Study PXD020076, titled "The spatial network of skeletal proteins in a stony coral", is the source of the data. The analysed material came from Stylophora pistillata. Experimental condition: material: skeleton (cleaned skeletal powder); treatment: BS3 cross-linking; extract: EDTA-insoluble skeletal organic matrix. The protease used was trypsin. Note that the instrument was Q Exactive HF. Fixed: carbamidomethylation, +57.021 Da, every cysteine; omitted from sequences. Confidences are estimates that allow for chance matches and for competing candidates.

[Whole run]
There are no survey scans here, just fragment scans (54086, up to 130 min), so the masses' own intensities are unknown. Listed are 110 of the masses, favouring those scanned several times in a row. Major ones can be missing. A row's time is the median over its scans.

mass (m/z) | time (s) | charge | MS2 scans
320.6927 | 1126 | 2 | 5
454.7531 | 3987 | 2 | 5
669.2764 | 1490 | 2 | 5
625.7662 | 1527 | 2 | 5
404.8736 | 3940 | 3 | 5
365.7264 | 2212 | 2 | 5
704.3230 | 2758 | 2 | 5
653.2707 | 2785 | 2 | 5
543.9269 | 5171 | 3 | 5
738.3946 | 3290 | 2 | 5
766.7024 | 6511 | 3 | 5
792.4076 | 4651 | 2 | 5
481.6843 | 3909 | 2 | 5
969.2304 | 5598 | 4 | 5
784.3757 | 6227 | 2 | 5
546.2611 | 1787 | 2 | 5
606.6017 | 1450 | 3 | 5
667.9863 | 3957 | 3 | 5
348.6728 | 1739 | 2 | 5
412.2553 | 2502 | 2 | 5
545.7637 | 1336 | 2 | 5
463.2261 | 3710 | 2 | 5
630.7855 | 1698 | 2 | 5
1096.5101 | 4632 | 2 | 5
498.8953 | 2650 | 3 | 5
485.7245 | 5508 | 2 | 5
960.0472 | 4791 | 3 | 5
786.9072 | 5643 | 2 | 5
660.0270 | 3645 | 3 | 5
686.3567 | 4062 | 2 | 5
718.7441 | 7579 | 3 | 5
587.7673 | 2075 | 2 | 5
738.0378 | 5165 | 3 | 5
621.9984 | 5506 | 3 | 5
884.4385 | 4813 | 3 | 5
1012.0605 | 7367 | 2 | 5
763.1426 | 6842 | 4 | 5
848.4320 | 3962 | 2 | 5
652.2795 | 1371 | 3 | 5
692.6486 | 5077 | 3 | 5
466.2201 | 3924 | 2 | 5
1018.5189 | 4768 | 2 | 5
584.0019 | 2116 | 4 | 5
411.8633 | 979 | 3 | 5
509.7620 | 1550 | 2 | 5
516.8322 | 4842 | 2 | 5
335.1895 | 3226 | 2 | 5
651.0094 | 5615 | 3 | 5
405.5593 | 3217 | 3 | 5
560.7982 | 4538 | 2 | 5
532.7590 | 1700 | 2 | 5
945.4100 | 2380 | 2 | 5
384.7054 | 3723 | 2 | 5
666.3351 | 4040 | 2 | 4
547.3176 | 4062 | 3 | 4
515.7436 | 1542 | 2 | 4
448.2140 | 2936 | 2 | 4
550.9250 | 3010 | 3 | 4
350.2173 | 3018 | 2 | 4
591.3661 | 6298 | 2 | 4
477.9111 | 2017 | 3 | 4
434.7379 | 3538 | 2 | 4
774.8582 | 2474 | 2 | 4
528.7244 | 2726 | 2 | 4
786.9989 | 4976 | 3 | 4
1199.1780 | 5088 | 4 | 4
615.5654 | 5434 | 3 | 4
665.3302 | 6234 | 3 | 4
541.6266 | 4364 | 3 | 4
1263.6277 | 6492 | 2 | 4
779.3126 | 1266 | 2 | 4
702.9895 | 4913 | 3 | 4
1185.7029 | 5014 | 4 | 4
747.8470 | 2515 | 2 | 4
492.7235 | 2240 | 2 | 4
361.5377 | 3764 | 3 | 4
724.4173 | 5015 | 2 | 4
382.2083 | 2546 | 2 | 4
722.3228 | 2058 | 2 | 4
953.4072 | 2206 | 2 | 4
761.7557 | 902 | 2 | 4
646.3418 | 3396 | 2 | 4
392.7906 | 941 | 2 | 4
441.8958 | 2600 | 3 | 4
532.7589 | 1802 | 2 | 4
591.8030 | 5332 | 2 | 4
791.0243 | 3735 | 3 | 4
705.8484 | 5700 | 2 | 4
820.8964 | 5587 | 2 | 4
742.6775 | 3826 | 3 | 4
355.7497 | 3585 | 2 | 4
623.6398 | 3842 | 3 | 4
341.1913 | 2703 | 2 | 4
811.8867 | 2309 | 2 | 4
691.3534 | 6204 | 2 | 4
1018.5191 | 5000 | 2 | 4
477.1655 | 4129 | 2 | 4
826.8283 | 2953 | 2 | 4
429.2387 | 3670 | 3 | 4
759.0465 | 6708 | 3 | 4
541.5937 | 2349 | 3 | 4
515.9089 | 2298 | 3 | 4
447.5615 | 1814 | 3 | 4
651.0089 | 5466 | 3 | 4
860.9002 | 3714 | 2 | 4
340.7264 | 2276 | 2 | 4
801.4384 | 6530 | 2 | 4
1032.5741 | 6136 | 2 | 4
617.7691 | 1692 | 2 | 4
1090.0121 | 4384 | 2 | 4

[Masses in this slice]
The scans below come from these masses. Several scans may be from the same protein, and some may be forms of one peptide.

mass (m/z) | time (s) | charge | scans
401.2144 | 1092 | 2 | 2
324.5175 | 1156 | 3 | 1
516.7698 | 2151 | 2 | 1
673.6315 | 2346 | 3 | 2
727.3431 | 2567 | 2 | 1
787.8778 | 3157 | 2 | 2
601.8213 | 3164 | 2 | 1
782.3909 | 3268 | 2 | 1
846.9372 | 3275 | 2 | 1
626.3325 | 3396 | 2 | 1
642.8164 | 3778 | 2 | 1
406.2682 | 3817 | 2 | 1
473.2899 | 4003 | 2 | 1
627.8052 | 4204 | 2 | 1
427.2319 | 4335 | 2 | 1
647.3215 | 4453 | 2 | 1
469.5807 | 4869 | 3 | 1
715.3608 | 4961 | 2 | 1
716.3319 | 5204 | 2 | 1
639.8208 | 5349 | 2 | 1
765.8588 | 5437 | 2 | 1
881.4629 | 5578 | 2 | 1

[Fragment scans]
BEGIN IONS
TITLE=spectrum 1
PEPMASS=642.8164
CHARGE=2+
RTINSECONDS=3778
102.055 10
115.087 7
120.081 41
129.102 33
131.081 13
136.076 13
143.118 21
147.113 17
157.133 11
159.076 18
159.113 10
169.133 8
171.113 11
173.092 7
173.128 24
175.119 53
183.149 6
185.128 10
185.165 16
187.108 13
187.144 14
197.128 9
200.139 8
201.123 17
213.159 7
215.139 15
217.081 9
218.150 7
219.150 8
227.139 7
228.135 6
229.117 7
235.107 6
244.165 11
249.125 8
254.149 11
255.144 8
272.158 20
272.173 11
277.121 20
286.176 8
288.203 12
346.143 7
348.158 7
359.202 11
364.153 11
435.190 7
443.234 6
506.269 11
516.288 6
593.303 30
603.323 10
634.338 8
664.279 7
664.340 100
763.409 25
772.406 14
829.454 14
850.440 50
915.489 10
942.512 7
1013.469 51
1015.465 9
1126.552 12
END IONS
Best match: SALM[Dioxidation]SVASFSPR
Probability correct: 0.65
Next best: SAIM[Dioxidation]SVASFSPR (prob. 0.25)
Protein: CUB and zona pellucida-like domain-containing protein 1 (CUZD1, A0A2B4REH0)
Fragment matches under the best match:
immonium F: 120.081
a2: 131.081
internal VA-CO: 143.118
internal AL-CO: 157.133
b2: 159.076
internal SV-CO: 159.113
internal VA: 171.113
y1: 175.119
internal AL: 185.128
internal SV: 187.108
internal SF: 235.107
a3: 244.165
internal LM[Dioxidation]-CO: 249.125
b3-H2O: 254.149
y2-NH3: 255.144
b3: 272.158
y2: 272.173
internal LM[Dioxidation]: 277.121
internal LM[Dioxidation]S-H2O: 346.143
internal ALM[Dioxidation]: 348.158
y3: 359.202
internal LM[Dioxidation]S: 364.153
b4: 435.190
y4: 506.269
y5: 593.303
y6: 664.340
y7: 763.409
y8: 850.440
y10: 1126.552

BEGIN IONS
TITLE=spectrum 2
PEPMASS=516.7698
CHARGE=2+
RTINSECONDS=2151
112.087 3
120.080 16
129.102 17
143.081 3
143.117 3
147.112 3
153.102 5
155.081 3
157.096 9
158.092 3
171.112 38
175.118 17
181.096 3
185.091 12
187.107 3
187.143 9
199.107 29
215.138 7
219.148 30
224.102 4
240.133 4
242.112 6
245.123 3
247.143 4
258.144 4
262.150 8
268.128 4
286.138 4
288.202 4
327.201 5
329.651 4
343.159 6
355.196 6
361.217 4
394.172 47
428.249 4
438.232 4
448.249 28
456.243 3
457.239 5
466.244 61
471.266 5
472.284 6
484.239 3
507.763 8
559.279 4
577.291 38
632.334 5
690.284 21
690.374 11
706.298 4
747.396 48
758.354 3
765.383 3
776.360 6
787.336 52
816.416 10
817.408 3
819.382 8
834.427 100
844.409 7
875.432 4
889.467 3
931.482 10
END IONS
Best match: TPSGLESVSR
Probability correct: 0.99
Protein: DNA double-strand break repair Rad50 ATPase (rad50, A0A2B4RUN1)
Fragment matches:
immonium R-NH3: 112.087
internal PS-CO: 157.096
y1-NH3: 158.092
a2: 171.112
y1: 175.118
b2-H2O: 181.096
internal PS: 185.091
internal SV: 187.107
b2: 199.107
internal PSG-H2O: 224.102
internal PSG: 242.112
y2-NH3: 245.123
a3: 258.144
y2: 262.150
b3-H2O: 268.128
b3: 286.138
b4: 343.159
internal PSGL: 355.196
y3: 361.217
a5: 428.249
b5-H2O: 438.232
y4: 448.249
b5: 456.243
y9-H2O^2: 457.239
y9^2: 466.244
internal PSGLE: 484.239
p-H2O^2: 507.763
y5-H2O: 559.279
y5: 577.291
y6: 690.374
y7: 747.396
y8-H2O: 816.416
y8-NH3: 817.408
y8: 834.427
y9: 931.482

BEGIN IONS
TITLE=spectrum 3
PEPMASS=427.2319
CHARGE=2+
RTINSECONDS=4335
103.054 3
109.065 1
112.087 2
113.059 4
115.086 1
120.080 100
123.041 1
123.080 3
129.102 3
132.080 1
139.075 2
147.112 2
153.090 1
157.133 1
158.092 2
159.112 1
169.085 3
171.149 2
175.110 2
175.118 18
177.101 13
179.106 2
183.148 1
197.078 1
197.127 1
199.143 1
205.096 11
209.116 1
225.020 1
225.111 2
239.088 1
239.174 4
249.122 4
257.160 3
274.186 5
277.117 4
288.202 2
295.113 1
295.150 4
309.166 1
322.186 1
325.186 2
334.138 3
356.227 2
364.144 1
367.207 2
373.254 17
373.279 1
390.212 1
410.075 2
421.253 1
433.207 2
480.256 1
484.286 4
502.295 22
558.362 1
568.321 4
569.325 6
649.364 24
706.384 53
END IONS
Best match: FGFEVVR
Probability correct: 0.99
Protein: DNA double-strand break repair Rad50 ATPase (rad50, A0A2B4RUN1)
Fragment matches:
immonium R-NH3: 112.087
immonium F: 120.080
y1-NH3: 158.092
internal VV-CO: 171.149
y1: 175.118
a2: 177.101
internal VV: 199.143
b2: 205.096
internal FE-CO: 249.122
y2-NH3: 257.160
y2: 274.186
internal FE: 277.117
y5^2: 325.186
internal GFE: 334.138
y3-NH3: 356.227
y3: 373.254
internal GFEV: 433.207
y4-H2O: 484.286
y4: 502.295
y5: 649.364
y6: 706.384

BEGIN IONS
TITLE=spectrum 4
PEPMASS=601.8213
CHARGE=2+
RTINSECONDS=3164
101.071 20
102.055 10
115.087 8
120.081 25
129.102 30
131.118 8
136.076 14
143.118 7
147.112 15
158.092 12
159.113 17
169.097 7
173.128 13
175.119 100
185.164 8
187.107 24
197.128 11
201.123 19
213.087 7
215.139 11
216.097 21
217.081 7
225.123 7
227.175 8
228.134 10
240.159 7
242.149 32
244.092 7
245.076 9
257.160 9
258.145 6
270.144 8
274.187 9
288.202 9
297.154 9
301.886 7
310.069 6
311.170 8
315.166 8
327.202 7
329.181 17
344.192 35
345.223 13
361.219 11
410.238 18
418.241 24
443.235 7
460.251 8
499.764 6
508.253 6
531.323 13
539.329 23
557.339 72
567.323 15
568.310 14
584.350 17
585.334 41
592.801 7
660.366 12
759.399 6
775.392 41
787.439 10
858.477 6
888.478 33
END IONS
Best match: VSQIN[Deamidated]EIGSVR
Probability correct: 0.99
Protein: DNA double-strand break repair Rad50 ATPase (rad50, A0A2B4RUN1)
Fragment matches:
immonium Q: 101.071
immonium E: 102.055
y1-NH3: 158.092
a2: 159.113
b2-H2O: 169.097
y1: 175.119
b2: 187.107
y2-NH3: 257.160
internal IGS: 258.145
y2: 274.187
b3-H2O: 297.154
internal SQI-H2O: 311.170
b3: 315.166
internal SQI: 329.181
y3-NH3: 344.192
y3: 361.219
b4-H2O: 410.238
y4: 418.241
y9-H2O^2: 499.764
y5: 531.323
y6: 660.366
y7: 775.392
y8: 888.478

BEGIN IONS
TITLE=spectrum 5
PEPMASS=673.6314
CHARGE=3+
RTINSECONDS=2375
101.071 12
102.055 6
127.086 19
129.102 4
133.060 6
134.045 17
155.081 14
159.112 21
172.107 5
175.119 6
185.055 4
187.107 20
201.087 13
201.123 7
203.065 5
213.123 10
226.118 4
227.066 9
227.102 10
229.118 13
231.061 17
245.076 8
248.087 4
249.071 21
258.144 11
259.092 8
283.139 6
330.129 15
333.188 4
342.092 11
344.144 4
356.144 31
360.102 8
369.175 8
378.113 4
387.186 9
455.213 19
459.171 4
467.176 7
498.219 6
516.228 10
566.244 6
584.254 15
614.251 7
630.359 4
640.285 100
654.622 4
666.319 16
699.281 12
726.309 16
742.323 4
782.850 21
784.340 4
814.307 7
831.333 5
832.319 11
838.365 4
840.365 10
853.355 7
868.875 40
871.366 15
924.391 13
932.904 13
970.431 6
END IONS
Best match: GPQGDIGDP[Oxidation]GRDGDFGETGR
Probability correct: 0.70
Protein: Collagen alpha-1(XXVII) chain B (col27a1b, A0A2B4SV32), if the peptide is right
Fragment matches:
immonium Q: 101.071
immonium E: 102.055
a2: 127.086
b2: 155.081
y1: 175.119
b3: 283.139
y3: 333.188
internal P[Oxidation]GRDGD: 614.251
y12^2: 640.285
y19^3: 654.622
y6: 666.319
y14^2: 726.309
y15^2: 782.850
y8: 838.365
y16^2: 840.365
y17^2: 868.875
y18-NH3^2: 924.391
y18^2: 932.904

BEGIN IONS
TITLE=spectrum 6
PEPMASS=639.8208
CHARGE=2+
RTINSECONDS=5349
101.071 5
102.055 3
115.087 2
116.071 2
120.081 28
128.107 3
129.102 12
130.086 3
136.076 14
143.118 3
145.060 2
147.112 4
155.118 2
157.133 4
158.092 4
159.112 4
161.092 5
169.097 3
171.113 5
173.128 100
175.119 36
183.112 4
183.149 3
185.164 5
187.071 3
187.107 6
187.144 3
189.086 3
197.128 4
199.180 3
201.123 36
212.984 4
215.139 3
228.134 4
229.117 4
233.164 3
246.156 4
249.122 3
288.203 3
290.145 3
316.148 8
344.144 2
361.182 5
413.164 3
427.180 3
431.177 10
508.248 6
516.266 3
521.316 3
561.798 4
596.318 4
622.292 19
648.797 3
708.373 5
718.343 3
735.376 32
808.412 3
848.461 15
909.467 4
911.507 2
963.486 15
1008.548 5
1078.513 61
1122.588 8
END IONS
Best match: TVDDILNFADR
Probability correct: 0.99
Protein: DNA double-strand break repair Rad50 ATPase (rad50, A0A2B4RUN1)
Fragment matches:
immonium F: 120.081
y1-NH3: 158.092
a2: 173.128
y1: 175.119
b2-H2O: 183.112
internal AD: 187.071
b2: 201.123
internal LN: 228.134
internal DI: 229.117
y2: 290.145
b3: 316.148
internal DDI: 344.144
y3: 361.182
b4-H2O: 413.164
b4: 431.177
y4: 508.248
y5: 622.292
y6-NH3: 718.343
y6: 735.376
y7: 848.461
y8: 963.486
y9: 1078.513

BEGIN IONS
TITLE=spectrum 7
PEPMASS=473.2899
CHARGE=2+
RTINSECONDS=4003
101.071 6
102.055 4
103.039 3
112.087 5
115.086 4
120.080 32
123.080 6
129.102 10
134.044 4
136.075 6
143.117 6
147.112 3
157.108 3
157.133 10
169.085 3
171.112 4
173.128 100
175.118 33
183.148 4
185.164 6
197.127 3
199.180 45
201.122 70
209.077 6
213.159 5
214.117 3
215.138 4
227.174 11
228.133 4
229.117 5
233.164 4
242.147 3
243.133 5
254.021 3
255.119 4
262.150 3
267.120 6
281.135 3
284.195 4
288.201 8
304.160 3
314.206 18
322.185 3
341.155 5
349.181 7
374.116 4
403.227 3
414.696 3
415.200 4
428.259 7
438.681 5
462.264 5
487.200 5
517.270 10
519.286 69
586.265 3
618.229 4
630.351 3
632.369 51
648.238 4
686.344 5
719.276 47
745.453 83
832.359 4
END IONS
Best match: TVLLGLSSR
Probability correct: 0.99
Protein: DNA double-strand break repair Rad50 ATPase (rad50, A0A2B4RUN1)
Fragment matches:
immonium R-NH3: 112.087
internal LG-CO: 143.117
y1-H2O: 157.108
internal LG: 171.112
a2: 173.128
y1: 175.118
internal VL-CO: 185.164
internal LL-CO: 199.180
b2: 201.122
internal VL: 213.159
internal LL: 227.174
y2: 262.150
internal LLG: 284.195
b3: 314.206
y3: 349.181
y4: 462.264
y5: 519.286
y6: 632.369
y7: 745.453

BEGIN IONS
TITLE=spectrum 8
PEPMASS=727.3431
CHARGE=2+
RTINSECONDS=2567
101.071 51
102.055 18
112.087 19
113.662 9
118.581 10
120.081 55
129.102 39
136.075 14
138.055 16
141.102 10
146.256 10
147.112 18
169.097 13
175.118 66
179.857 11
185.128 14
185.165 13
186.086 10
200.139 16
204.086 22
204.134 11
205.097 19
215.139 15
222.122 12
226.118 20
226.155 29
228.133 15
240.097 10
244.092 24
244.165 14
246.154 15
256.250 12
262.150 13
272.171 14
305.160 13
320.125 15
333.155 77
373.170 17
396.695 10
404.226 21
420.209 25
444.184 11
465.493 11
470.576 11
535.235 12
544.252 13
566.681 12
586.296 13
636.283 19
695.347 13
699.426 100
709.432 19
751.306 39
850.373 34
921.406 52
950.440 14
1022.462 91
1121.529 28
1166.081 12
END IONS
Best match: FGQVTAVDTDSEGK
Probability correct: 0.99
Protein: Peptidyl-glycine alpha-amidating monooxygenase A (pam-a, A0A2B4T0K1)
Fragment matches:
immonium Q: 101.071
immonium E: 102.055
immonium F: 120.081
y1-H2O: 129.102
y1: 147.112
y2: 204.134
b2: 205.097
a3: 305.160
b3: 333.155
y4: 420.209
y5: 535.235
b6-H2O: 586.296
y6: 636.283
y7: 751.306
y8: 850.373
y9: 921.406
y10: 1022.462

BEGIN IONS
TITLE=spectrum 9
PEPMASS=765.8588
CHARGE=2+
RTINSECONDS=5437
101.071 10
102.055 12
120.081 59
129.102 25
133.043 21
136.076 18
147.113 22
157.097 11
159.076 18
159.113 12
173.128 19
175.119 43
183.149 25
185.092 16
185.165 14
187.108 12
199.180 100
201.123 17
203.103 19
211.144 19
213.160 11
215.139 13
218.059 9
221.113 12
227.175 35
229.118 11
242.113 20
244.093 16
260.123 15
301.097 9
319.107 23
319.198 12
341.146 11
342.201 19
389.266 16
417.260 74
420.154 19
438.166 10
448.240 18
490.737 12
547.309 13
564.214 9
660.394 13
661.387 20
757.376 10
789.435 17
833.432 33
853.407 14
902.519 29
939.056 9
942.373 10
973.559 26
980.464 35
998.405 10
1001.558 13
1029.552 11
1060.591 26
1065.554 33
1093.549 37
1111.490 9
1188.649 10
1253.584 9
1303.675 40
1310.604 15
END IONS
Best match: RLFPFGDM[Oxidation]ICGTT
Probability correct: 0.99
Protein: DNA double-strand break repair Rad50 ATPase (rad50, A0A2B4RUN1)
Fragment matches:
y1-H2O: 102.055
immonium F: 120.081
immonium C(cam): 133.043
y2-H2O: 203.103
y2: 221.113
y3-H2O: 260.123
internal CGT-H2O: 301.097
internal CGT: 319.107
a3: 389.266
b3: 417.260
y4-H2O: 420.154
y4: 438.166
b8^2: 490.737
internal PFGDM[Oxidation]: 564.214
b5: 661.387
b7: 833.432
b8: 980.464
b9-CH4SO: 1029.552
a9: 1065.554
b9: 1093.549
b10: 1253.584
b11: 1310.604

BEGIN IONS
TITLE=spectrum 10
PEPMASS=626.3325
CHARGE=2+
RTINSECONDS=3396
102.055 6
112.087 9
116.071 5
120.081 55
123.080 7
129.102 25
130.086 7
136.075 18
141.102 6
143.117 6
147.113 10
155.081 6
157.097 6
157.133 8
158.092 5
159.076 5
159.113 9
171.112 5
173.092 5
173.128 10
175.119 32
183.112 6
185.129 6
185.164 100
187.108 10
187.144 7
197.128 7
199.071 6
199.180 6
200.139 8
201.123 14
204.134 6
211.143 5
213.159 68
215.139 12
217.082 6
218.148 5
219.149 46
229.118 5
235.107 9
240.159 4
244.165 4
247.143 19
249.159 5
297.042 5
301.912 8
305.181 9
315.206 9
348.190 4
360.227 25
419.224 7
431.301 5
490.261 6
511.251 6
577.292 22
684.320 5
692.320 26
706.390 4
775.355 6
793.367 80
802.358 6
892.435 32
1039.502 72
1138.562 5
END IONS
Best match: LVFVTDSANTGK
Probability correct: 0.99
Protein: Neurotrypsin (Prss12, A0A2B4RHJ3)
Fragment matches:
immonium F: 120.081
y1-H2O: 129.102
y1-NH3: 130.086
y1: 147.113
internal SA: 159.076
internal VT-CO: 173.128
internal VT-H2O: 183.112
a2: 185.164
y2-NH3: 187.108
internal TD-H2O: 199.071
internal VT: 201.123
y2: 204.134
b2: 213.159
internal TD: 217.082
internal VF-CO: 219.149
internal VF: 247.143
y3: 305.181
internal FVT: 348.190
b3: 360.227
y4: 419.224
y5: 490.261
y10-H2O^2: 511.251
y6: 577.292
y7: 692.320
y8-H2O: 775.355
y8: 793.367
y9: 892.435
y10: 1039.502
y11: 1138.562

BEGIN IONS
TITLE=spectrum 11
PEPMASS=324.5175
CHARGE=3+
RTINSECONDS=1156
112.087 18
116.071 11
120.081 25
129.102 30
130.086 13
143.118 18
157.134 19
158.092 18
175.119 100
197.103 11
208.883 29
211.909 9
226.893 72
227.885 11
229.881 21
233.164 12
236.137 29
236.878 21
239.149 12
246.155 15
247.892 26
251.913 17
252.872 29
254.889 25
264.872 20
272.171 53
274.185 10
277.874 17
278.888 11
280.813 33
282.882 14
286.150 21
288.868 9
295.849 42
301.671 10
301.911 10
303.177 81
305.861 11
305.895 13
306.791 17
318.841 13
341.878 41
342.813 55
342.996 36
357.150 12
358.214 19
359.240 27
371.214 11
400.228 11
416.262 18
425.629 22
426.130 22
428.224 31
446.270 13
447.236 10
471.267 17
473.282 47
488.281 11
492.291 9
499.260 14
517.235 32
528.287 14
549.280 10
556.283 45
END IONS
Best match: VRN[Deamidated]GAGLQR
Probability correct: 0.95
Protein: DNA double-strand break repair Rad50 ATPase (rad50, A0A2B4RUN1)
Fragment matches:
immonium R-NH3: 112.087
b2-NH3^2: 120.081
y1-NH3: 158.092
y1: 175.119
b2-NH3: 239.149
y2-NH3: 286.150
y2: 303.177
p-NH3^3: 318.841
a4: 400.228
y3: 416.262
b4: 428.224
a5: 471.267
y4: 473.282
b5: 499.260
a6: 528.287
b6: 556.283

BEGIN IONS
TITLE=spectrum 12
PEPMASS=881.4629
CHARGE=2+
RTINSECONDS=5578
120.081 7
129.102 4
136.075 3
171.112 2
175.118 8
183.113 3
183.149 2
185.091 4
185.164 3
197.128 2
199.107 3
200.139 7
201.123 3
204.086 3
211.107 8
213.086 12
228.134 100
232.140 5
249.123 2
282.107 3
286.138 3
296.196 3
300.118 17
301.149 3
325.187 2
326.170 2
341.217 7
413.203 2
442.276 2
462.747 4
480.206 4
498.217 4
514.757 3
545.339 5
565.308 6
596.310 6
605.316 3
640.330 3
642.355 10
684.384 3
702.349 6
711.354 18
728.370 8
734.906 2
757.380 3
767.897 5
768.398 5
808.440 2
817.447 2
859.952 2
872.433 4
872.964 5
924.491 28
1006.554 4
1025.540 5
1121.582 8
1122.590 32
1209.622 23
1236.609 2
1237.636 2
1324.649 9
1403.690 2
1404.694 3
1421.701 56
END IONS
Best match: INIPDSPTPVYSFVGR
Probability correct: 0.99
Protein: Neural cell adhesion molecule 1 (Ncam1, A0A2B4S6H3)
Fragment matches:
immonium F: 120.081
immonium Y: 136.075
internal PT-CO: 171.112
y1: 175.118
internal SP: 185.091
internal PV: 197.128
internal PT: 199.107
a2: 200.139
b2-NH3: 211.107
internal PD: 213.086
b2: 228.134
y2: 232.140
internal PDS-H2O: 282.107
internal SPT: 286.138
internal PDS: 300.118
internal NIP: 325.187
internal IPD: 326.170
b3: 341.217
internal IPDS: 413.203
y8^2: 462.747
internal PDSPT: 498.217
y5: 565.308
y11-H2O^2: 596.310
y11^2: 605.316
b6: 640.330
y13-H2O^2: 702.349
y13^2: 711.354
y6: 728.370
y14^2: 767.897
y14^2+i: 768.398
y8: 924.491
y9: 1025.540
y10: 1122.590
y11: 1209.622
y12: 1324.649
y13-H2O: 1403.690
y13-H2O+i: 1404.694
y13: 1421.701

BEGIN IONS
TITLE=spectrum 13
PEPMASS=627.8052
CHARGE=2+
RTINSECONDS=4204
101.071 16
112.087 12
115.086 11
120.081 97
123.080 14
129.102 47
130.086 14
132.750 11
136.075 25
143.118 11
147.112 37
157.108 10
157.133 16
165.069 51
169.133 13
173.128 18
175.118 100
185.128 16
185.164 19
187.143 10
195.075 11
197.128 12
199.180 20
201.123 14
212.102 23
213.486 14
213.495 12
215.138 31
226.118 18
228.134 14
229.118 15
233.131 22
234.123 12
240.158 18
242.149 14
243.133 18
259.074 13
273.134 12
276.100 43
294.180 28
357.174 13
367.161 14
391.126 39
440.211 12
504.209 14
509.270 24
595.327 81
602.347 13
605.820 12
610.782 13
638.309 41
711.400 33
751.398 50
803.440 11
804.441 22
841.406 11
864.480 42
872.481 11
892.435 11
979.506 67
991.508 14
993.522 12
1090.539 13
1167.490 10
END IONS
Best match: M[Oxidation]QDLLENTFK
Probability correct: 0.99
Protein: DNA double-strand break repair Rad50 ATPase (rad50, A0A2B4RUN1)
Fragment matches:
immonium Q: 101.071
immonium F: 120.081
y1-H2O: 129.102
y1-NH3: 130.086
y1: 147.112
b2-CH4SO: 212.102
b2-NH3: 259.074
b2: 276.100
y2: 294.180
internal QDL: 357.174
b3: 391.126
b4-CH4SO: 440.211
b4: 504.209
y4: 509.270
y5: 638.309
y6: 751.398
y7: 864.480
y8: 979.506
y9-NH3: 1090.539

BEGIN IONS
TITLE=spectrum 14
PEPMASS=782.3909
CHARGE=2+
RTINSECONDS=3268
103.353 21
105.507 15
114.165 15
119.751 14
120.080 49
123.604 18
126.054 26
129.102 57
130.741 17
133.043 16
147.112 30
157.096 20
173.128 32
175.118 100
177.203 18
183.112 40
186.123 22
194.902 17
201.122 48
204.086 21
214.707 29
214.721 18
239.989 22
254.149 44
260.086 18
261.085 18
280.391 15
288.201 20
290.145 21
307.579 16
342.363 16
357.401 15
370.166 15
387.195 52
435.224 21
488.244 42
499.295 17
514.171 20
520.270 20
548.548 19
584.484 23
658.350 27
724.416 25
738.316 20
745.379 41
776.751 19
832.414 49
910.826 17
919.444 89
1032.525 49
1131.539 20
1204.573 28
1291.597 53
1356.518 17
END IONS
Best match: LSASGDLSSSGLTPDR at M+1
Probability correct: 0.99
Protein: DNA double-strand break repair Rad50 ATPase (rad50, A0A2B4RUN1)
Fragment matches:
a2: 173.128
y1: 175.118
b2-H2O: 183.112
b2: 201.122
b3-H2O: 254.149
internal SGD: 260.086
y2: 290.145
y3-NH3: 370.166
y3: 387.195
y4: 488.244
y6: 658.350
y7: 745.379
y8: 832.414
y9: 919.444
y10: 1032.525
y12: 1204.573
y13: 1291.597

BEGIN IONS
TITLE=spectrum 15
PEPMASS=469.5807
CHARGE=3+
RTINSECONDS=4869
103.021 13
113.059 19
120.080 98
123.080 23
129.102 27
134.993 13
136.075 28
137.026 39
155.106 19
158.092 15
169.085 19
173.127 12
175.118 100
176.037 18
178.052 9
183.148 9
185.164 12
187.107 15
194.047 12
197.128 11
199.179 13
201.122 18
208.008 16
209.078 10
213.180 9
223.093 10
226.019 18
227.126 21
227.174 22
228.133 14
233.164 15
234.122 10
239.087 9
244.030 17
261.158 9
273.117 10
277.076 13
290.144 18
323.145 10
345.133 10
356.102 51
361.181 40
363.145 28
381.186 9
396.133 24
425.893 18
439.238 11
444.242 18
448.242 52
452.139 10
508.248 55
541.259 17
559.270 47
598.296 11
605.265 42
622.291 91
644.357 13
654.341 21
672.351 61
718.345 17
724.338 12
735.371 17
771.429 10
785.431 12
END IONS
Compared with scan 6, this peptide measures about 128.09 Da heavier. Recurring here: that scan's y1, y2, y3, y4, y5 and y6. Moved by the same mass: scan 6's b3 to 444.242 (b4 here), b4 to 559.270 (b5 here).
Best match: KTVDDILNFADR
Probability correct: 0.99
Protein: DNA double-strand break repair Rad50 ATPase (rad50, A0A2B4RUN1)
Fragment matches:
immonium F: 120.080
y1-NH3: 158.092
internal TV-CO: 173.127
y1: 175.118
internal IL-CO: 199.179
internal TV: 201.122
internal IL: 227.174
internal LN: 228.133
y2-NH3: 273.117
y2: 290.144
y3: 361.181
b4: 444.242
y4: 508.248
b5-H2O: 541.259
b5: 559.270
y5-NH3: 605.265
y5: 622.291
a6: 644.357
b6-H2O: 654.341
b6: 672.351
y6-NH3: 718.345
y6: 735.371
b7: 785.431

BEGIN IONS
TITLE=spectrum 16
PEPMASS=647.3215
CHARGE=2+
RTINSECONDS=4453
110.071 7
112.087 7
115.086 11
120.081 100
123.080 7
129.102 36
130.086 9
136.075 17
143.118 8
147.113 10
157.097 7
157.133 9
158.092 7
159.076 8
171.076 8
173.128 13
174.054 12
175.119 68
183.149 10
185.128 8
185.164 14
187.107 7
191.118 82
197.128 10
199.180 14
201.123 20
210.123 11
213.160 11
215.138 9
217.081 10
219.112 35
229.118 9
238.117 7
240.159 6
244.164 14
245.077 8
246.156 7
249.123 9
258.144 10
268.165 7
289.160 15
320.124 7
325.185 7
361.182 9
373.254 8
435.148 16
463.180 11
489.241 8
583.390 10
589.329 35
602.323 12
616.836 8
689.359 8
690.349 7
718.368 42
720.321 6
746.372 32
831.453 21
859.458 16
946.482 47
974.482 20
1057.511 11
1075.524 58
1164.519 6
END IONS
Best match: AFEDLESEVVR
Probability correct: 0.99
Protein: DNA double-strand break repair Rad50 ATPase (rad50, A0A2B4RUN1)
Fragment matches:
immonium R-NH3: 112.087
immonium F: 120.081
y1-NH3: 158.092
y1: 175.119
a2: 191.118
internal DL-CO: 201.123
internal ES: 217.081
b2: 219.112
internal DL: 229.118
internal ED: 245.077
y3: 373.254
b4: 463.180
y5: 589.329
y6: 718.368
y7: 831.453
y8: 946.482
y9-H2O: 1057.511
y9: 1075.524

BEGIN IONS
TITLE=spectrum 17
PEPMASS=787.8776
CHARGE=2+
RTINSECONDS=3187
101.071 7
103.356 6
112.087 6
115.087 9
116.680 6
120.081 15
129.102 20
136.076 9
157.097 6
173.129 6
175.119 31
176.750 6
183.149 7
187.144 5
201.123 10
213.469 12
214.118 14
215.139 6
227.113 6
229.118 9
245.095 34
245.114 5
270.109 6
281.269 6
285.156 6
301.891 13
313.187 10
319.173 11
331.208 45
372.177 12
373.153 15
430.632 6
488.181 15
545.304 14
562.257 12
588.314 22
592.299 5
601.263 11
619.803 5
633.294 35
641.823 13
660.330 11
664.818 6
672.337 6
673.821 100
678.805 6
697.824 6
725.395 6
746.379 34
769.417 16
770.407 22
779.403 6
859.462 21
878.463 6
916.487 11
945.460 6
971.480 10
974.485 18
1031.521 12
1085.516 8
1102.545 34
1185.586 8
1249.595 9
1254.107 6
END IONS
Best match: IDPM[Oxidation]QDIIANEGSR
Probability correct: 0.95
Protein: Neural cell adhesion molecule 1 (Ncam1, A0A2B4S6H3)
Fragment matches:
immonium Q: 101.071
immonium R-NH3: 112.087
y1: 175.119
a2: 201.123
b2: 229.118
internal PM[Oxidation]: 245.095
y3: 319.173
internal PM[Oxidation]Q: 373.153
internal DPM[Oxidation]Q: 488.181
y5: 562.257
b5: 601.263
y6: 633.294
y12-CH4SO^2: 641.823
y12-H2O^2: 664.818
y12^2: 673.821
y7: 746.379
y8: 859.462
b8-CH4SO: 878.463
y9: 974.485
y10-NH3: 1085.516
y10: 1102.545
y11-CH4SO: 1185.586

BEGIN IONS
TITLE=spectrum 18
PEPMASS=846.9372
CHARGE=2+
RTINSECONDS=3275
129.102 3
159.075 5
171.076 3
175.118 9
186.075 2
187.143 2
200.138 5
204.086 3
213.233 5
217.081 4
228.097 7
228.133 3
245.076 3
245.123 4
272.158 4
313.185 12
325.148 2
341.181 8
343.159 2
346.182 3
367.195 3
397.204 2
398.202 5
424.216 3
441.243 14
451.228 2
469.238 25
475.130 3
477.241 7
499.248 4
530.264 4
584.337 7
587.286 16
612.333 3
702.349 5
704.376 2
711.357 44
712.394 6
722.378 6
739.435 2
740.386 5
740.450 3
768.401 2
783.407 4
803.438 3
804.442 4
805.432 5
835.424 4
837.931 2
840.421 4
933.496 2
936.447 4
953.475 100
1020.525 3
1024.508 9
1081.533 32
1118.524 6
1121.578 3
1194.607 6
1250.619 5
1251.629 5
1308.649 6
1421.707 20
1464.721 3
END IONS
Best match: TGLP[Oxidation]GGLGAP[Oxidation]GPVGPSGNR
Probability correct: 0.90
Protein: Collagen alpha-1(XXVII) chain B (col27a1b, A0A2B4SV32)
Fragment matches:
b2: 159.075
internal P[Oxidation]G: 171.076
y1: 175.118
internal P[Oxidation]GG: 228.097
internal GGL: 228.133
b3: 272.158
internal GLP[Oxidation]G: 341.181
y3: 346.182
b4-H2O: 367.195
internal P[Oxidation]GGLG: 398.202
b5-H2O: 424.216
internal P[Oxidation]GGLGA: 469.238
y10^2: 477.241
b6: 499.248
y5: 530.264
a7: 584.337
y6: 587.286
b7: 612.333
y16-H2O^2: 702.349
y16^2: 711.357
a9: 712.394
b9-H2O: 722.378
b9: 740.386
y8: 783.407
b10-H2O: 835.424
p-H2O^2: 837.931
y9: 840.421
y10-NH3: 936.447
y10: 953.475
y11: 1024.508
y12: 1081.533
y13: 1194.607
y14: 1251.629
y15: 1308.649
y16: 1421.707

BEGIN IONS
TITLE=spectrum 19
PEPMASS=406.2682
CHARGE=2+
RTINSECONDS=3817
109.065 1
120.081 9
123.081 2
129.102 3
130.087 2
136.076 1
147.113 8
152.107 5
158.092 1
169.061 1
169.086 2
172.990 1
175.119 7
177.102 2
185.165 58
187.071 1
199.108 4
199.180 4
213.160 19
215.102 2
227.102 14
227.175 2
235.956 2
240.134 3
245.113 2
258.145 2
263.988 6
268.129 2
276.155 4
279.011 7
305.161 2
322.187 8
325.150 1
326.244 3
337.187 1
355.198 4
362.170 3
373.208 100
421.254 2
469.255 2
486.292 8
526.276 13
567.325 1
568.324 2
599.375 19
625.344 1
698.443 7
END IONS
Best match: LVLIPEK
Probability correct: 0.95
Protein: CUB and zona pellucida-like domain-containing protein 1 (CUZD1, A0A2B4REH0)
Fragment matches:
y1-H2O: 129.102
y1-NH3: 130.087
y1: 147.113
a2: 185.165
internal PE-CO: 199.108
internal LI-CO: 199.180
b2: 213.160
internal PE: 227.102
internal LI: 227.175
y2-H2O: 258.145
y2: 276.155
b3: 326.244
y3-H2O: 355.198
y3: 373.208
y4: 486.292
y5: 599.375
y6: 698.443

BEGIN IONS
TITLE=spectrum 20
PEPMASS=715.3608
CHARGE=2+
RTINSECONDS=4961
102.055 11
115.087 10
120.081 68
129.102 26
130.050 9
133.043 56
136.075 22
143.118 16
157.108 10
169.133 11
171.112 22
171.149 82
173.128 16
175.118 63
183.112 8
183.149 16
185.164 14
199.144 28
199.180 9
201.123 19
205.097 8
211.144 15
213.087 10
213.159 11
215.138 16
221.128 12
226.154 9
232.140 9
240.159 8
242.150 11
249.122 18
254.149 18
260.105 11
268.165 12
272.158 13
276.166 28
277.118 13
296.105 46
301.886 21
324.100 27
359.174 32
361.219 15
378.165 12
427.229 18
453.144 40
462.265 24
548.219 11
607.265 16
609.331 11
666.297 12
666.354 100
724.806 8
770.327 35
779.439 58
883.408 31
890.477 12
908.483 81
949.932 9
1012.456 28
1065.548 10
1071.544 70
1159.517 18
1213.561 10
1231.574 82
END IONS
Best match: VVCYELGFTSVR
Probability correct: 0.99
Protein: Neurotrypsin (Prss12, A0A2B4RHJ3)
Fragment matches:
immonium E: 102.055
immonium F: 120.081
immonium C(cam): 133.043
immonium Y: 136.075
internal LG-CO: 143.118
y1-H2O: 157.108
internal LG: 171.112
a2: 171.149
y1: 175.118
b2: 199.144
internal GF: 205.097
internal FT-CO: 221.128
internal FT: 249.122
internal VC: 260.105
internal CY-CO: 296.105
internal CY: 324.100
b3: 359.174
y3: 361.219
internal CYE: 453.144
y4: 462.265
y5: 609.331
y6: 666.354
y7: 779.439
y8-H2O: 890.477
y8: 908.483
y9: 1071.544
y10-H2O: 1213.561
y10: 1231.574

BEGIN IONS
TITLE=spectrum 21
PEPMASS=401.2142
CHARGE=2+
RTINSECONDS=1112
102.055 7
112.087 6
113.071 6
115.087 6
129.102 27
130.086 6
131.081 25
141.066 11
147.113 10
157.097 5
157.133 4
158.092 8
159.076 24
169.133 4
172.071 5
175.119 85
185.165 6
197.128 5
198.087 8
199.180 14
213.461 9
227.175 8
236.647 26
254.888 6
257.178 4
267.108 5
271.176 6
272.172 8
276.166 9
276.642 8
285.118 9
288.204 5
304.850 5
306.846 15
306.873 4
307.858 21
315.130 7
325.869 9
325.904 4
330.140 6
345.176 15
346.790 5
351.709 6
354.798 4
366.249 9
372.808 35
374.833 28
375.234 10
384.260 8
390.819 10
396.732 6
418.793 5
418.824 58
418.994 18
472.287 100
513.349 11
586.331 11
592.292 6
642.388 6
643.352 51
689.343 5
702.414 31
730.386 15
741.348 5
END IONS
Best match: ASGNPVTR
Probability correct: 0.99
Protein: Neural cell adhesion molecule 1 (Ncam1, A0A2B4S6H3)
Fragment matches:
immonium R-NH3: 112.087
a2: 131.081
b2-H2O: 141.066
y1-NH3: 158.092
b2: 159.076
internal PV-CO: 169.133
internal GN: 172.071
y1: 175.119
internal PV: 197.128
b3-H2O: 198.087
y4^2: 236.647
y2: 276.166
b4: 330.140
y3: 375.234
y4: 472.287
y5: 586.331
y6: 643.352
y7: 730.386

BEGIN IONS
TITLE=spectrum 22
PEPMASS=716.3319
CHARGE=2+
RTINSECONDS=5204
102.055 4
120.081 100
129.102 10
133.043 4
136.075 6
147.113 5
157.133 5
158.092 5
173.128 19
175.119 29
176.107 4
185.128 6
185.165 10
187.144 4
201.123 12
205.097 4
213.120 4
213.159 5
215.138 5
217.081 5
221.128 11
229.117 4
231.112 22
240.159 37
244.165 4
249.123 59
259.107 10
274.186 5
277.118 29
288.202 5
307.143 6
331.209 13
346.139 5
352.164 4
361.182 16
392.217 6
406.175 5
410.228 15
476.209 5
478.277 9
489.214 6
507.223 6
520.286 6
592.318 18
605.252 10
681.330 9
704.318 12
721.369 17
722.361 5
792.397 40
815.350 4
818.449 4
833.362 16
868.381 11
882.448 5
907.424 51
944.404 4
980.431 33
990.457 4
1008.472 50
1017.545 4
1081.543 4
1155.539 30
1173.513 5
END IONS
Best match: EFFTDAENFGVR
Probability correct: 0.99
Protein: Phospholipid scramblase (PLSCR2, A0A2B4SZE9)
Fragment matches:
a1: 102.055
immonium F: 120.081
y1-NH3: 158.092
y1: 175.119
internal FG: 205.097
internal TD: 217.081
a2: 249.123
b2-H2O: 259.107
y2: 274.186
b2: 277.118
y3: 331.209
y6^2: 361.182
b3-H2O: 406.175
y4: 478.277
b4-H2O: 507.223
y5: 592.318
y7: 792.397
y8: 907.424
y9-H2O: 990.457
y9: 1008.472
y10: 1155.539

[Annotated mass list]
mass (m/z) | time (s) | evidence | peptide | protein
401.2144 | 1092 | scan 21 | ASGNPVTR | Ncam1
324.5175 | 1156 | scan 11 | VRN[Deamidated]GAGLQR | rad50
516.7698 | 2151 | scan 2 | TPSGLESVSR | rad50
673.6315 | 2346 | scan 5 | GPQGDIGDP[Oxidation]GRDGDFGETGR (uncertain) | col27a1b, if the peptide is right
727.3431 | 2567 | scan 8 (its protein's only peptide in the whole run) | FGQVTAVDTDSEGK | pam-a (rests on one peptide)
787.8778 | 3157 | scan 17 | IDPM[Oxidation]QDIIANEGSR | Ncam1
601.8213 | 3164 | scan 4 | VSQIN[Deamidated]EIGSVR | rad50
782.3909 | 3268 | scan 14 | LSASGDLSSSGLTPDR at M+1 | rad50
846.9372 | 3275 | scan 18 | TGLP[Oxidation]GGLGAP[Oxidation]GPVGPSGNR | col27a1b
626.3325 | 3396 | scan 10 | LVFVTDSANTGK | Prss12
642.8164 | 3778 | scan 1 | SALM[Dioxidation]SVASFSPR (I or L uncertain) | CUZD1
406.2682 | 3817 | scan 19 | LVLIPEK | CUZD1
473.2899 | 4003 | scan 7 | TVLLGLSSR | rad50
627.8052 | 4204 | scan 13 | M[Oxidation]QDLLENTFK | rad50
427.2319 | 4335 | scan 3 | FGFEVVR | rad50
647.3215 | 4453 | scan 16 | AFEDLESEVVR | rad50
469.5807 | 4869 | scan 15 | KTVDDILNFADR | rad50
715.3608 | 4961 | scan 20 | VVCYELGFTSVR | Prss12
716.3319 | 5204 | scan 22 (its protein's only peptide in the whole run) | EFFTDAENFGVR | PLSCR2 (rests on one peptide)
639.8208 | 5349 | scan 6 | TVDDILNFADR | rad50
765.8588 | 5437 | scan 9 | RLFPFGDM[Oxidation]ICGTT | rad50
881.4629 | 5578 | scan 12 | INIPDSPTPVYSFVGR | Ncam1

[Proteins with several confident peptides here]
- Scans 1 and 19: 2 peptides of CUB and zona pellucida-like domain-containing protein 1 (CUZD1, A0A2B4REH0). These scans cover residues 139-150 and 206-212 of its 385 residues.
- Scans 2, 3, 4, 6, 7, 9, 11, 13, 14, 15 and 16: 11 peptides of DNA double-strand break repair Rad50 ATPase (rad50, A0A2B4RUN1). These scans cover residues 708-714, 1283-1294, 1595-1604, 1924-1939, 1998-2007, 2072-2084, 3124-3132, 3818-3826, 4907-4917 and 5856-5866 of its 6755 residues.
- Scans 10 and 20: 2 peptides of Neurotrypsin (Prss12, A0A2B4RHJ3). These scans cover residues 1103-1114 and 1530-1541 of its 1908 residues.
- Scans 12, 17 and 21: 3 peptides of Neural cell adhesion molecule 1 (Ncam1, A0A2B4S6H3). These scans cover residues 234-241, 332-345 and 433-448 of its 793 residues.